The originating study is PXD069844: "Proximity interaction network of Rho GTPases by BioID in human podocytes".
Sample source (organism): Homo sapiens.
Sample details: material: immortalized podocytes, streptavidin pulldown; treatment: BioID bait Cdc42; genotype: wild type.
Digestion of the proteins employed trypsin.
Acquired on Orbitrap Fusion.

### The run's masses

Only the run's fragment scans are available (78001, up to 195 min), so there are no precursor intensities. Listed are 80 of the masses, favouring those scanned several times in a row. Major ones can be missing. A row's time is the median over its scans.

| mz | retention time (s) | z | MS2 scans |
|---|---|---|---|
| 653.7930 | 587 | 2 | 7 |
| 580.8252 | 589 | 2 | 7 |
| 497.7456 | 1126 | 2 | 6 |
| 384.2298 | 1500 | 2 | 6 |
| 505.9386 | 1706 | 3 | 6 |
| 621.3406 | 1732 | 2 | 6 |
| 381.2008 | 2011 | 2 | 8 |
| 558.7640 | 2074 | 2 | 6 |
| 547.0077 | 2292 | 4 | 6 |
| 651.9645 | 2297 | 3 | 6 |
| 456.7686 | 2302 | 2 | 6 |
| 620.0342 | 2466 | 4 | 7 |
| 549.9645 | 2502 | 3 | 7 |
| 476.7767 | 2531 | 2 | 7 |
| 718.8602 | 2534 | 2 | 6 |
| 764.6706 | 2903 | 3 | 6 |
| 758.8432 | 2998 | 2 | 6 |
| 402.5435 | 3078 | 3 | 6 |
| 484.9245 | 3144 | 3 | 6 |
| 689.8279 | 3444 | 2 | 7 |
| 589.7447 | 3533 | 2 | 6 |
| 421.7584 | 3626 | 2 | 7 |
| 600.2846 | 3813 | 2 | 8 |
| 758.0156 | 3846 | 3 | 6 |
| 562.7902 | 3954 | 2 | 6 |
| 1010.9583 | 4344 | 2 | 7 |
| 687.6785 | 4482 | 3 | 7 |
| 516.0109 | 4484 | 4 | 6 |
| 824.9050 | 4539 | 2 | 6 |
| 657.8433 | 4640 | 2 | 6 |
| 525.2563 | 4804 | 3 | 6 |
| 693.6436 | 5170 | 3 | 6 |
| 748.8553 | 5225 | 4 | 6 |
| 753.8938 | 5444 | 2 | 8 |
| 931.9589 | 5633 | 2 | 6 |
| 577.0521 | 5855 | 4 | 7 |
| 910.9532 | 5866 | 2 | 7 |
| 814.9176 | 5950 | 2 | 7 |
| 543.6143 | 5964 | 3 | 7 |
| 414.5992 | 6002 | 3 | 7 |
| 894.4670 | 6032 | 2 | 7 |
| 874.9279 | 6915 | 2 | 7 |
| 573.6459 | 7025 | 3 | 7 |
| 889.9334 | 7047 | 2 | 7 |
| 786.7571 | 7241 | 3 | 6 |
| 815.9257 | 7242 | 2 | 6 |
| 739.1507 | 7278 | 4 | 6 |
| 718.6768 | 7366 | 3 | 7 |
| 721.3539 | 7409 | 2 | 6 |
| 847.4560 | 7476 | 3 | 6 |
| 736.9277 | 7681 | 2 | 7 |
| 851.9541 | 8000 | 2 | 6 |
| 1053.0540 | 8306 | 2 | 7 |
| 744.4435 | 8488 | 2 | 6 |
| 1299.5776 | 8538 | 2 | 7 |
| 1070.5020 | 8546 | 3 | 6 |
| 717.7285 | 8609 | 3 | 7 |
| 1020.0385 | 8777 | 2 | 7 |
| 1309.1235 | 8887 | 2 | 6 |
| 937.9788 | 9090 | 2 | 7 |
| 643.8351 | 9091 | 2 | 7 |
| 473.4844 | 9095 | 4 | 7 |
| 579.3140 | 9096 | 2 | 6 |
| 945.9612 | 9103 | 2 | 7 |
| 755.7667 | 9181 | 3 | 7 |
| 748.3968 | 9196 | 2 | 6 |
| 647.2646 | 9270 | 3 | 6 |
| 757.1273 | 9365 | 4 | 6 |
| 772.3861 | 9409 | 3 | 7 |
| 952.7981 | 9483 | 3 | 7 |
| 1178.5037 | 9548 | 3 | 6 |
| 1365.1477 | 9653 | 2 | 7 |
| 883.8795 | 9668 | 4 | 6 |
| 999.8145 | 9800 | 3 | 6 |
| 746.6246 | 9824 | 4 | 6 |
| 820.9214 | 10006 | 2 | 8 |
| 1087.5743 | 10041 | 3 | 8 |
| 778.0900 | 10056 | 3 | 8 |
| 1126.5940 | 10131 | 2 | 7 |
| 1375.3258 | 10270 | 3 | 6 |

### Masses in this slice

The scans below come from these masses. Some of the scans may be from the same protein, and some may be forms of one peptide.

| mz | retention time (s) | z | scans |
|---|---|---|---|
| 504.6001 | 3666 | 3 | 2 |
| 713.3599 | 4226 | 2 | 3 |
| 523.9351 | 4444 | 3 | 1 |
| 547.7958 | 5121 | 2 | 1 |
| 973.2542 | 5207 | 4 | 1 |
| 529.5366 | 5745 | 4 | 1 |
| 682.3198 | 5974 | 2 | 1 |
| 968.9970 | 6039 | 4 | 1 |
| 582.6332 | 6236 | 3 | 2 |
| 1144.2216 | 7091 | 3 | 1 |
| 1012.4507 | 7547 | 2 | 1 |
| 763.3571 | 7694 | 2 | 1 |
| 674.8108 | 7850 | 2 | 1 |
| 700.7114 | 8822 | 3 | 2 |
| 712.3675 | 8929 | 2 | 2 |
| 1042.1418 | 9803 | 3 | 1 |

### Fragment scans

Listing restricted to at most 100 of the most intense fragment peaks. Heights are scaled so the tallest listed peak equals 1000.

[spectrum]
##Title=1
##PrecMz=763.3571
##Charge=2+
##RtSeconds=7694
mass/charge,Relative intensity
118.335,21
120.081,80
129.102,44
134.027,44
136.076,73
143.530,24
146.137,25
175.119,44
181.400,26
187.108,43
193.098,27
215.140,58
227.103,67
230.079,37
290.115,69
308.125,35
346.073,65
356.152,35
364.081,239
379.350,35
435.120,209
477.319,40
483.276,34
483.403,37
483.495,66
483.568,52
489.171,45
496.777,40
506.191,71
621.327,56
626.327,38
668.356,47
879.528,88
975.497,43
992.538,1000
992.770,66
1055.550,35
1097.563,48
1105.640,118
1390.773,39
Peak assignments:
992.538,y10
364.081,b3
435.120,b4
120.081,F immonium
346.073,b3-H2O
668.356,y6
134.027,a1
175.119,y1
975.497,y10-NH3
496.777,y10^2
First choice: C[+58.0055]SDAVPGGLFGFAAR
Confidence: 90%
From: Gem-associated protein 5 (GEMIN5, Q8TEQ6)

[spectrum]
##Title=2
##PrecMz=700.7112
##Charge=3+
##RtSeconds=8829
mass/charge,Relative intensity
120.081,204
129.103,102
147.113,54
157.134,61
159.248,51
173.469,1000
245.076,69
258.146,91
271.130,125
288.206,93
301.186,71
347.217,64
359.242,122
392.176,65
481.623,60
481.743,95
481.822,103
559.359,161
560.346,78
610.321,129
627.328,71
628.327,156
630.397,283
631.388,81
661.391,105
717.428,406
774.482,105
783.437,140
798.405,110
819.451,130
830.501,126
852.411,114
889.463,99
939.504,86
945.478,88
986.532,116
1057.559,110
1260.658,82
Peak assignments:
717.428,y7
630.397,y6
559.359,y5
628.327,b7
610.321,b7-H2O
830.501,y8
359.242,y3
1057.559,y10-NH3
288.206,y2
1260.658,y12
First choice: TAAELAAIVGEDELSASLALR
Confidence: 90%
From: Gem-associated protein 5 (GEMIN5, Q8TEQ6)

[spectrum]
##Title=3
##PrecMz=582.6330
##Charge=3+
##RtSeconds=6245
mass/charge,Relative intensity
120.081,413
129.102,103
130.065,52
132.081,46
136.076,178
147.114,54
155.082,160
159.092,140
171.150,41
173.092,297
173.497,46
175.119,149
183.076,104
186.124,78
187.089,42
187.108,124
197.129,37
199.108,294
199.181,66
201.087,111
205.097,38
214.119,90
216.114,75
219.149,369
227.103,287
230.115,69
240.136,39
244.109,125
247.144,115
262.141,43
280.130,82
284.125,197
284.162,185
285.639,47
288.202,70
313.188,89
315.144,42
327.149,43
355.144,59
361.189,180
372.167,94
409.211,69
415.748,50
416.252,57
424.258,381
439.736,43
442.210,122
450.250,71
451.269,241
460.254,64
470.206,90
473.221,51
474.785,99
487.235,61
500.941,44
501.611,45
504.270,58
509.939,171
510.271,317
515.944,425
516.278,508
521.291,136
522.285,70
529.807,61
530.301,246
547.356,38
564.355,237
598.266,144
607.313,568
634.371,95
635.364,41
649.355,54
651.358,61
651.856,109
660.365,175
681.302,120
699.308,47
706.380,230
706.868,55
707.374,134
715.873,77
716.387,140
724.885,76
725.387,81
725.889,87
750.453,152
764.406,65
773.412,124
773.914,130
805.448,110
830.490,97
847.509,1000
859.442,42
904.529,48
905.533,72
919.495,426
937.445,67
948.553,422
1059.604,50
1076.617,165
Peak assignments:
847.509,y6
516.278,y12^3 isotope
515.944,y12^3
948.553,y7
424.258,y6^2
173.092,a2
530.301,y8-NH3^2
451.269,y3
564.355,y4
284.125,int(PEG)
136.076,Y immonium
660.365,y10^2
1076.617,y8
750.453,y5
175.119,y1
598.266,int(PEGWQ)
159.092,W immonium
773.914,y12^2 isotope
773.412,y12^2
201.087,b2
651.856,y10-NH3^2
183.076,b2-H2O
474.785,y7^2
830.490,y6-NH3
372.167,int(GWQ)
470.206,int(PEGW)
725.889,y11^2 2nd isotope
280.130,b3-H2O
725.387,y11^2 isotope
715.873,y11-H2O^2
724.885,y11^2
288.202,y2
764.406,y12-H2O^2
529.807,y8-H2O^2
651.358,y10-H2O^2
1059.604,y8-NH3
415.748,y6-NH3^2
First choice: EAPEGWQTPK[+58.0055]IYLR
Confidence: 75%
Other possibilities: none of these (25%)
From: Small ribosomal subunit protein mS38 (AURKAIP1, Q9NWT8), if the peptide is right

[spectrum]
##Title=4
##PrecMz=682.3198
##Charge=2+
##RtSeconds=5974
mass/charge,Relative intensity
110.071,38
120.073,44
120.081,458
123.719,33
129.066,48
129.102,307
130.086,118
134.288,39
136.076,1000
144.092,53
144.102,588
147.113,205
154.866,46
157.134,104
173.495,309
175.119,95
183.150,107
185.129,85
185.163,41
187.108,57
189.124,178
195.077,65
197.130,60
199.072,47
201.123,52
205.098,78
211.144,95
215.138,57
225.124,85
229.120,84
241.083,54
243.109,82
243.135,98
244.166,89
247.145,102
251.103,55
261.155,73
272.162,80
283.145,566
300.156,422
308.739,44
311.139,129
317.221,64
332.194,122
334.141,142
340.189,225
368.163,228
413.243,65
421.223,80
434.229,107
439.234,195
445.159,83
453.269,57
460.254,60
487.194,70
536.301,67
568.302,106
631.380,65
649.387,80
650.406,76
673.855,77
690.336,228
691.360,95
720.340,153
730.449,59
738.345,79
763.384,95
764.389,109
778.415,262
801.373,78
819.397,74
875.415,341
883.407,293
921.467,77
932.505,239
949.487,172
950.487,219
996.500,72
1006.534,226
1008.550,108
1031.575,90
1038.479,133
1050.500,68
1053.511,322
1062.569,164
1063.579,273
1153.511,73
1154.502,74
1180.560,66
Peak assignments:
136.076,Y immonium
283.145,a2
120.081,F immonium
1053.511,y10
129.102,y1-H2O
883.407,y8
368.163,b3
147.113,y1
720.340,y7
311.139,b2
332.194,y4
130.086,y1-NH3
261.155,y3
996.500,y9
460.254,y5
187.108,y2-NH3
First choice: FYGLYC[+58.0055]VQAGGK
Confidence: 99%
From: Phosphatidylinositol 4-phosphate 5-kinase type-1 alpha (PIP5K1A, Q99755)
Probably co-isolated: KFYPLEIDYGQDEEAVK/3 at m/z 682.00, with y3 317.221, b3 439.234, y6 690.336, b6 778.415, y8 875.415, b8 1006.534, y9 1038.479, y10 1153.511

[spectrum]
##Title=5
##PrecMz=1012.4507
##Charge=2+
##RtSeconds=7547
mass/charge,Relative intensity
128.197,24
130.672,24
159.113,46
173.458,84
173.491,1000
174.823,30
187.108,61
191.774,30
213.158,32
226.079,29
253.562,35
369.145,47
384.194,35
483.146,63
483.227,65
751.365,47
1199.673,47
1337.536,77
Peak assignments:
1337.536,y10
187.108,b2
751.365,y6
159.113,a2
First choice: SVVSQSVC[+58.0055]DYFFEAQEK
Confidence: 60%
Other possibilities: none of these (40%)
From: AP-3 complex subunit mu-1 (AP3M1, Q9Y2T2), if the peptide is right

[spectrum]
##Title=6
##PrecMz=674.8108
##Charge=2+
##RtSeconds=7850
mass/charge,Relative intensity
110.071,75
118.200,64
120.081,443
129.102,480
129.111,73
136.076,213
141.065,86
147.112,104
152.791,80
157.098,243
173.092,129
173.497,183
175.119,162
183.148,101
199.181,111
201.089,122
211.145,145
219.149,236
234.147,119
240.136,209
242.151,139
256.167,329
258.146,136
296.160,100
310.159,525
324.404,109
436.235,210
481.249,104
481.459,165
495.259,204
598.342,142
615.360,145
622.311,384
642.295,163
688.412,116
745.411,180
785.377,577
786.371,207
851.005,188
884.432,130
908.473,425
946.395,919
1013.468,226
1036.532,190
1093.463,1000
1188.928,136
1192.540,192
Peak assignments:
1093.463,y7
946.395,y6
785.377,y5
129.102,a2
120.081,F immonium
622.311,y4
256.167,b3
157.098,b2
136.076,Y immonium
436.235,y3
1192.540,y8
175.119,y1
First choice: GVVFC[+58.0055]YWFNR
Confidence: 99%
From: Gem-associated protein 5 (GEMIN5, Q8TEQ6)

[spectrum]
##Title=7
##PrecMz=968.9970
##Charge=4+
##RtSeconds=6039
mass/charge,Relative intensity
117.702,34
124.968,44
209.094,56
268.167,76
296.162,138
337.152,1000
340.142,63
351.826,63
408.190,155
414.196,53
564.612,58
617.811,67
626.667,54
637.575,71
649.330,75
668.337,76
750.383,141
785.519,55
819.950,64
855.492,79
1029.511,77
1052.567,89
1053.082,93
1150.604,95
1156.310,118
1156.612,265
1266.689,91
Peak assignments:
337.152,b3
408.190,b4
296.162,int(PPT)
1266.689,y10
1052.567,y19^2
268.167,int(GLP)
649.330,int(PPTPQQ)
209.094,b2
First choice: [-17.0265]-QPQAPPTPQQTPSTQAQGLPAQAQATPQHQQQLFLK
Confidence: 60%
Other possibilities: none of these (40%)
From: AP2-associated protein kinase 1 (AAK1, Q2M2I8), if the peptide is right

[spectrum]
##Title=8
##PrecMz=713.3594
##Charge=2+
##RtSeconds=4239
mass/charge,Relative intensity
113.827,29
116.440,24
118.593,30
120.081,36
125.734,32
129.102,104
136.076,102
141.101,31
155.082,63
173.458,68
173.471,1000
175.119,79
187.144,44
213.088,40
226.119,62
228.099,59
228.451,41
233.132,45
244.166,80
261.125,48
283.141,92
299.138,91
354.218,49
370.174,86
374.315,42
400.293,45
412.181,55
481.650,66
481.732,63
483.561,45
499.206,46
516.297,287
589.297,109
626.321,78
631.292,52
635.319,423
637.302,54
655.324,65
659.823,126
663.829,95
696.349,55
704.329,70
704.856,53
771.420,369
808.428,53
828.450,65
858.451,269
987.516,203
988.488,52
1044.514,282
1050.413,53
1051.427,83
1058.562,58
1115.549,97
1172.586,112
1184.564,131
Peak assignments:
635.319,y13^2
771.420,y7
516.297,y4
1044.514,y10
858.451,y8
1172.586,y12
129.102,a2
1115.549,y11
663.829,y14^2
283.141,int(GPGA)
175.119,y1
626.321,y13-H2O^2
655.324,y14-NH3^2
155.082,int(GP)
226.119,int(PGA)
412.181,int(PGAGE)
637.302,b8-H2O
704.856,parent-NH3^2
120.081,F immonium
First choice: VGPGAGESPGTPPFR
Confidence: 99%
From: Gem-associated protein 5 (GEMIN5, Q8TEQ6)

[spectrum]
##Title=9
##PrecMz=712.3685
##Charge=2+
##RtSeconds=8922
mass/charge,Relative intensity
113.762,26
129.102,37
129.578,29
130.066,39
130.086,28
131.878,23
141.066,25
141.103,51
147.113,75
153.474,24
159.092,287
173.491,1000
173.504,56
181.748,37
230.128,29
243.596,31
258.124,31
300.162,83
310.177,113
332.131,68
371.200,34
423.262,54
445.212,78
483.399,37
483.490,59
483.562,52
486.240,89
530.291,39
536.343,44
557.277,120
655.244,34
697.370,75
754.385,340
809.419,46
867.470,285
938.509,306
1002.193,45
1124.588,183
Peak assignments:
754.385,y6
938.509,y8
159.092,W immonium
867.470,y7
1124.588,y9
557.277,b5
310.177,y2
486.240,b4
300.162,b3
445.212,int(LGC[+58.0055]L)
147.113,y1
697.370,y5
332.131,int(LGC[+58.0055])
423.262,y3
536.343,y4
129.102,y1-H2O
258.124,int(WA)
230.128,int(WA-CO)
130.086,y1-NH3
First choice: ADIWALGC[+58.0055]LLYK
Confidence: 99%
From: AP2-associated protein kinase 1 (AAK1, Q2M2I8) (or a close relative)

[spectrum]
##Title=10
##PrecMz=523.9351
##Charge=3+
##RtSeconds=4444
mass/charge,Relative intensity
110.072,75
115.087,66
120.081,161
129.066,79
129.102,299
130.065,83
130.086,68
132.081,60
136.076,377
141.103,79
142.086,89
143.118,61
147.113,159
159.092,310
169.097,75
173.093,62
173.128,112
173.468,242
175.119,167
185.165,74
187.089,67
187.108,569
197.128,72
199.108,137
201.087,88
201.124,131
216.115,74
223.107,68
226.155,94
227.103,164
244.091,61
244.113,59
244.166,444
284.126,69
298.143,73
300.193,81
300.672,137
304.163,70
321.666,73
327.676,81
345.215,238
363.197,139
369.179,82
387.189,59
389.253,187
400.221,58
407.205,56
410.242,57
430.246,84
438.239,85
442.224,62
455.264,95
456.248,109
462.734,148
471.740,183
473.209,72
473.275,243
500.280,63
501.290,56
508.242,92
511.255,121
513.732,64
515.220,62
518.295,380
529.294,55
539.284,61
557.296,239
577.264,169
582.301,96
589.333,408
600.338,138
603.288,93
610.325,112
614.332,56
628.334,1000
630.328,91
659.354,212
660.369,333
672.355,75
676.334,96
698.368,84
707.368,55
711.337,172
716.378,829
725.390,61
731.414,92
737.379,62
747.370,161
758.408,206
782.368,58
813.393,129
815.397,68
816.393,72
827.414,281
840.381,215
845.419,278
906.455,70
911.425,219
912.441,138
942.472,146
Peak assignments:
628.334,b6
716.378,y6
244.166,y2
159.092,W immonium
129.102,y1-H2O
827.414,y7-H2O
845.419,y7
473.275,y4
557.296,b5
345.215,y3
659.354,y5
471.740,y8^2
147.113,y1
462.734,y8-H2O^2
942.472,y8
363.197,b7^2
600.338,a6
610.325,b6-H2O
456.248,y4-NH3
455.264,y4-H2O
226.155,y2-H2O
698.368,y6-H2O
369.179,int(K[+58.0055]EA-H2O)
129.066,b2
298.143,int(EAP)
321.666,y5-NH3^2
284.126,int(PEG)
130.086,y1-NH3
725.390,b7
539.284,b5-H2O
387.189,int(K[+58.0055]EA)
410.242,b4-H2O
First choice: AGLK[+58.0055]EAPEGWQTPK
Confidence: 70%
Other possibilities: none of these (30%)
From: Small ribosomal subunit protein mS38 (AURKAIP1, Q9NWT8), if the peptide is right

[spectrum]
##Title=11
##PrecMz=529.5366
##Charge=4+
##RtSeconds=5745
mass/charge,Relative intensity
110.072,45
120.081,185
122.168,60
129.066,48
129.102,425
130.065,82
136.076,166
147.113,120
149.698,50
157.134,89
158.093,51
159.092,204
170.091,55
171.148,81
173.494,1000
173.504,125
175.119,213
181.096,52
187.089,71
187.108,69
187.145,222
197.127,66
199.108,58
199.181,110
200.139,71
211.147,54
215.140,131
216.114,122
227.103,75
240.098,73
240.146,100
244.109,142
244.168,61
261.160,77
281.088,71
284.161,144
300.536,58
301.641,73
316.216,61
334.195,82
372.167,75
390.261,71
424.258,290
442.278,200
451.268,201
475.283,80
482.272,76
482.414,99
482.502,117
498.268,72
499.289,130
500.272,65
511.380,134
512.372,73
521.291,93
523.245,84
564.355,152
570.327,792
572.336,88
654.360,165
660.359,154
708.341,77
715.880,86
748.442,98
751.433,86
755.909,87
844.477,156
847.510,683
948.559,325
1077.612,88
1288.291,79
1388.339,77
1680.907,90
Peak assignments:
570.327,b6
847.510,y6
948.559,y7
424.258,y6^2
175.119,y1
159.092,W immonium
451.268,y3
136.076,Y immonium
660.359,y10^2
564.355,y4
499.289,b5
715.880,y11-H2O^2
334.195,b7^2
372.167,int(GWQ)
158.093,y1-NH3
129.066,b2
First choice: AGLKEAPEGWQTPK[+58.0055]IYLR
Confidence: 75%
Other possibilities: none of these (25%)
From: Small ribosomal subunit protein mS38 (AURKAIP1, Q9NWT8), if the peptide is right

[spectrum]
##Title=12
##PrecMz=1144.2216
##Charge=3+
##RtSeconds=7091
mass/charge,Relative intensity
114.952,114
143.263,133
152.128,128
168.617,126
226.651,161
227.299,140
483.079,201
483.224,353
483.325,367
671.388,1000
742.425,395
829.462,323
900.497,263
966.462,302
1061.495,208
Peak assignments:
671.388,y6
742.425,y7
483.224,int(PQAGE)
829.462,y8
966.462,y20^2
900.497,y9
1061.495,y10
First choice: VLSSC[+58.0055]PQAGEATLLAPSTEAGGGLTC[+58.0055]ASAPQGTLR
Confidence: 60%
Other possibilities: none of these (40%)
From: DNA-directed RNA polymerase I subunit RPA34 (POLR1G, O15446), if the peptide is right

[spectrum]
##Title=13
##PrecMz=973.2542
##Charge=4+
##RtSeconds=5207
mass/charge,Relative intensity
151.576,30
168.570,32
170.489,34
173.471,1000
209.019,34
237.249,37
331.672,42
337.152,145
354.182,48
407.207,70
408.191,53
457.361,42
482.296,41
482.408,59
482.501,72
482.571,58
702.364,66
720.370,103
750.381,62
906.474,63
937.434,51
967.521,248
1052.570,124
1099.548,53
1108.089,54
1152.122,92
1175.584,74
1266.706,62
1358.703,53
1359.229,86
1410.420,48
Peak assignments:
967.521,y17^2
337.152,b3-NH3
1052.570,y19^2
720.370,b7
1152.122,y21^2
407.207,b4-H2O
702.364,b7-H2O
1266.706,y10
1108.089,y20-NH3^2
1358.703,y25^2
408.191,b4-NH3
354.182,b3
First choice: QPQAPPTPQQTPSTQAQGLPAQAQATPQHQQQLFLK
Confidence: 60%
Other possibilities: none of these (40%)
From: AP2-associated protein kinase 1 (AAK1, Q2M2I8), if the peptide is right

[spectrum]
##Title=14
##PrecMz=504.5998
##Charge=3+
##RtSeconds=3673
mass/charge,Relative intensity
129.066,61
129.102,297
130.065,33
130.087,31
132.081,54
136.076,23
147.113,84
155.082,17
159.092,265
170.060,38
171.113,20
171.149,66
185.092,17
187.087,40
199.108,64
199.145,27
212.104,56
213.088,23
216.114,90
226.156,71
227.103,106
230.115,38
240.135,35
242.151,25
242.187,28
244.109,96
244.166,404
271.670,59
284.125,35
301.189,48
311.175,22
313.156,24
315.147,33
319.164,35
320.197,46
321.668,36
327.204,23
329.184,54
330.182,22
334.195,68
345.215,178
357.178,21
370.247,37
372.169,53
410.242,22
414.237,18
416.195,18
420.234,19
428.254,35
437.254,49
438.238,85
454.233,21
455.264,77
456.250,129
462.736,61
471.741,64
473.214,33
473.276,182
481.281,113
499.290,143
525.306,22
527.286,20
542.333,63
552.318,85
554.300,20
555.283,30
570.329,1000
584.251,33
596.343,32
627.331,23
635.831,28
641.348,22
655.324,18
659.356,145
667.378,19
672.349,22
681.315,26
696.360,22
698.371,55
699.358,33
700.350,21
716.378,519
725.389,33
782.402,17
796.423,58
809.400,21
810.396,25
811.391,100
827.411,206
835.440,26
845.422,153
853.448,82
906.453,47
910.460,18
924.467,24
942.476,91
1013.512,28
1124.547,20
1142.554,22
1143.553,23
Peak assignments:
570.329,b6
716.378,y6
244.166,y2
129.102,y1-H2O
159.092,W immonium
827.411,y7-H2O
473.276,y4
345.215,y3
845.422,y7
659.356,y5
499.290,b5
456.250,y4-NH3
481.281,b5-H2O
227.103,int(PE)
244.109,int(GW)
942.476,y8
216.114,int(GW-CO)
552.318,b6-H2O
147.113,y1
853.448,b9
455.264,y4-H2O
226.156,y2-H2O
334.195,b7^2
471.741,y8^2
199.108,int(TP)
542.333,a6
129.066,b2
462.736,y8-H2O^2
796.423,b8
212.104,int(QT-H2O)
698.371,y6-H2O
329.184,int(KEA)
372.169,int(GWQ)
230.115,int(QT)
370.247,b4
321.668,y5-NH3^2
284.125,int(PEG)
428.254,int(GLKE)
315.147,int(WQ)
473.214,int(GWQT)
699.358,y6-NH3
130.087,y1-NH3
242.187,int(LK)
1013.512,y9
635.831,y11^2
835.440,b9-H2O
242.151,b3
924.467,y8-H2O
1143.553,y10 isotope
327.204,y3-H2O
311.175,int(KEA-H2O)
330.182,y5^2
1142.554,y10
641.348,y5-H2O
1124.547,y10-H2O
171.113,int(GL)
667.378,b7
416.195,int(WQT)
First choice: AGLKEAPEGWQTPK
Confidence: 99%
From: Small ribosomal subunit protein mS38 (AURKAIP1, Q9NWT8)

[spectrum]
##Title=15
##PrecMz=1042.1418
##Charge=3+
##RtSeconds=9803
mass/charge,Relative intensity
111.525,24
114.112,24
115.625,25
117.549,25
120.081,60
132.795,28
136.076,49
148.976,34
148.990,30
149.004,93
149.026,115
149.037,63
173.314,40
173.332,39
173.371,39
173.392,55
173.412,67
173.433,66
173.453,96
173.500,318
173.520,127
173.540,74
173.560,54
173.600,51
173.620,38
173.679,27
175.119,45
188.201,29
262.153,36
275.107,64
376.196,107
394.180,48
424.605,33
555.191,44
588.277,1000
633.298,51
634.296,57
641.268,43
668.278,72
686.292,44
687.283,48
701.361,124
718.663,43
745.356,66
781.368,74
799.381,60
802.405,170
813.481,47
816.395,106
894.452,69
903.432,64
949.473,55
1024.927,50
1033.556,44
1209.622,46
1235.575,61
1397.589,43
Peak assignments:
588.277,y5
802.405,y7
701.361,y6
376.196,y3
781.368,b6-H2O
668.278,b5-H2O
275.107,b2
1235.575,y11
120.081,F immonium
799.381,b6
949.473,y8
136.076,Y immonium
175.119,y1
686.292,b5
262.153,y2
First choice: LC[+58.0055]YFTLPFGESQVAIC[+58.0055]DGNFTIPDNSR picked at isotope +1
Confidence: 90%
From: AP2-associated protein kinase 1 (AAK1, Q2M2I8)

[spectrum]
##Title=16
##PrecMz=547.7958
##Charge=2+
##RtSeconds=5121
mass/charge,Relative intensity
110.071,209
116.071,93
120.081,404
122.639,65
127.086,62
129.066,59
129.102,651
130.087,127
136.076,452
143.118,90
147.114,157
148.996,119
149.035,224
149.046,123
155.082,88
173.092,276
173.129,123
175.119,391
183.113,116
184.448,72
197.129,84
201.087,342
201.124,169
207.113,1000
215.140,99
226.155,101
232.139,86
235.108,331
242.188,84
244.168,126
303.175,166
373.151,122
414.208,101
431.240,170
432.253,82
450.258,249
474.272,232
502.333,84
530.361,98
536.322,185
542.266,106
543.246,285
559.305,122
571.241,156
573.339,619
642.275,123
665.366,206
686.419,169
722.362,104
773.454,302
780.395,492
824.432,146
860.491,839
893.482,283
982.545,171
Peak assignments:
207.113,a2
860.491,y8
573.339,y5
120.081,F immonium
175.119,y1
235.108,b2
773.454,y7
474.272,y4
686.419,y6
First choice: SFSSIVEVAR
Confidence: 99%
From: DNA-binding protein RFX5 (RFX5, P48382)

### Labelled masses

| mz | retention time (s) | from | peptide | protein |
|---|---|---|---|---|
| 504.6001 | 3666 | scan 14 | AGLKEAPEGWQTPK | AURKAIP1 |
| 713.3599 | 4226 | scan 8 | VGPGAGESPGTPPFR | GEMIN5 |
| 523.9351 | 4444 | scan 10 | AGLK[+58.0055]EAPEGWQTPK (uncertain) | AURKAIP1, if the peptide is right |
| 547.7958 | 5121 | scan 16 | SFSSIVEVAR | RFX5 |
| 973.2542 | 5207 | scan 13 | QPQAPPTPQQTPSTQAQGLPAQAQATPQHQQQLFLK (uncertain) | AAK1, if the peptide is right |
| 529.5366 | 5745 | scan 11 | AGLKEAPEGWQTPK[+58.0055]IYLR (uncertain) | AURKAIP1, if the peptide is right |
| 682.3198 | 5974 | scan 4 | FYGLYC[+58.0055]VQAGGK | PIP5K1A |
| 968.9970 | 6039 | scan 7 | [-17.0265]-QPQAPPTPQQTPSTQAQGLPAQAQATPQHQQQLFLK (uncertain) | AAK1, if the peptide is right |
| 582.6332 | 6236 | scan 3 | EAPEGWQTPK[+58.0055]IYLR (uncertain) | AURKAIP1, if the peptide is right |
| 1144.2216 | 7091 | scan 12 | VLSSC[+58.0055]PQAGEATLLAPSTEAGGGLTC[+58.0055]ASAPQGTLR (uncertain) | POLR1G, if the peptide is right |
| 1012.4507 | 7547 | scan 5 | SVVSQSVC[+58.0055]DYFFEAQEK (uncertain) | AP3M1, if the peptide is right |
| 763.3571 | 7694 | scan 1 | C[+58.0055]SDAVPGGLFGFAAR | GEMIN5 |
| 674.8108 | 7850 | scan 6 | GVVFC[+58.0055]YWFNR | GEMIN5 |
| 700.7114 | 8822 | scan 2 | TAAELAAIVGEDELSASLALR | GEMIN5 |
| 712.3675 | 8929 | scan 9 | ADIWALGC[+58.0055]LLYK | AAK1 (or a close relative) |
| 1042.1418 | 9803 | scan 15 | LC[+58.0055]YFTLPFGESQVAIC[+58.0055]DGNFTIPDNSR picked at isotope +1 | AAK1 |

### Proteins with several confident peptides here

- Scans 1, 2, 6 and 8: 4 peptides of Gem-associated protein 5 (GEMIN5, Q8TEQ6). These scans cover residues 19-33, 41-55, 132-141 and 1070-1090 of its 1508 residues.
- Scans 9 and 15: 2 peptides of AP2-associated protein kinase 1 (AAK1, Q2M2I8). These scans cover residues 243-281 of its 961 residues. 1 of the peptides could also come from a close relative. Scans 7 and 13 may belong here too.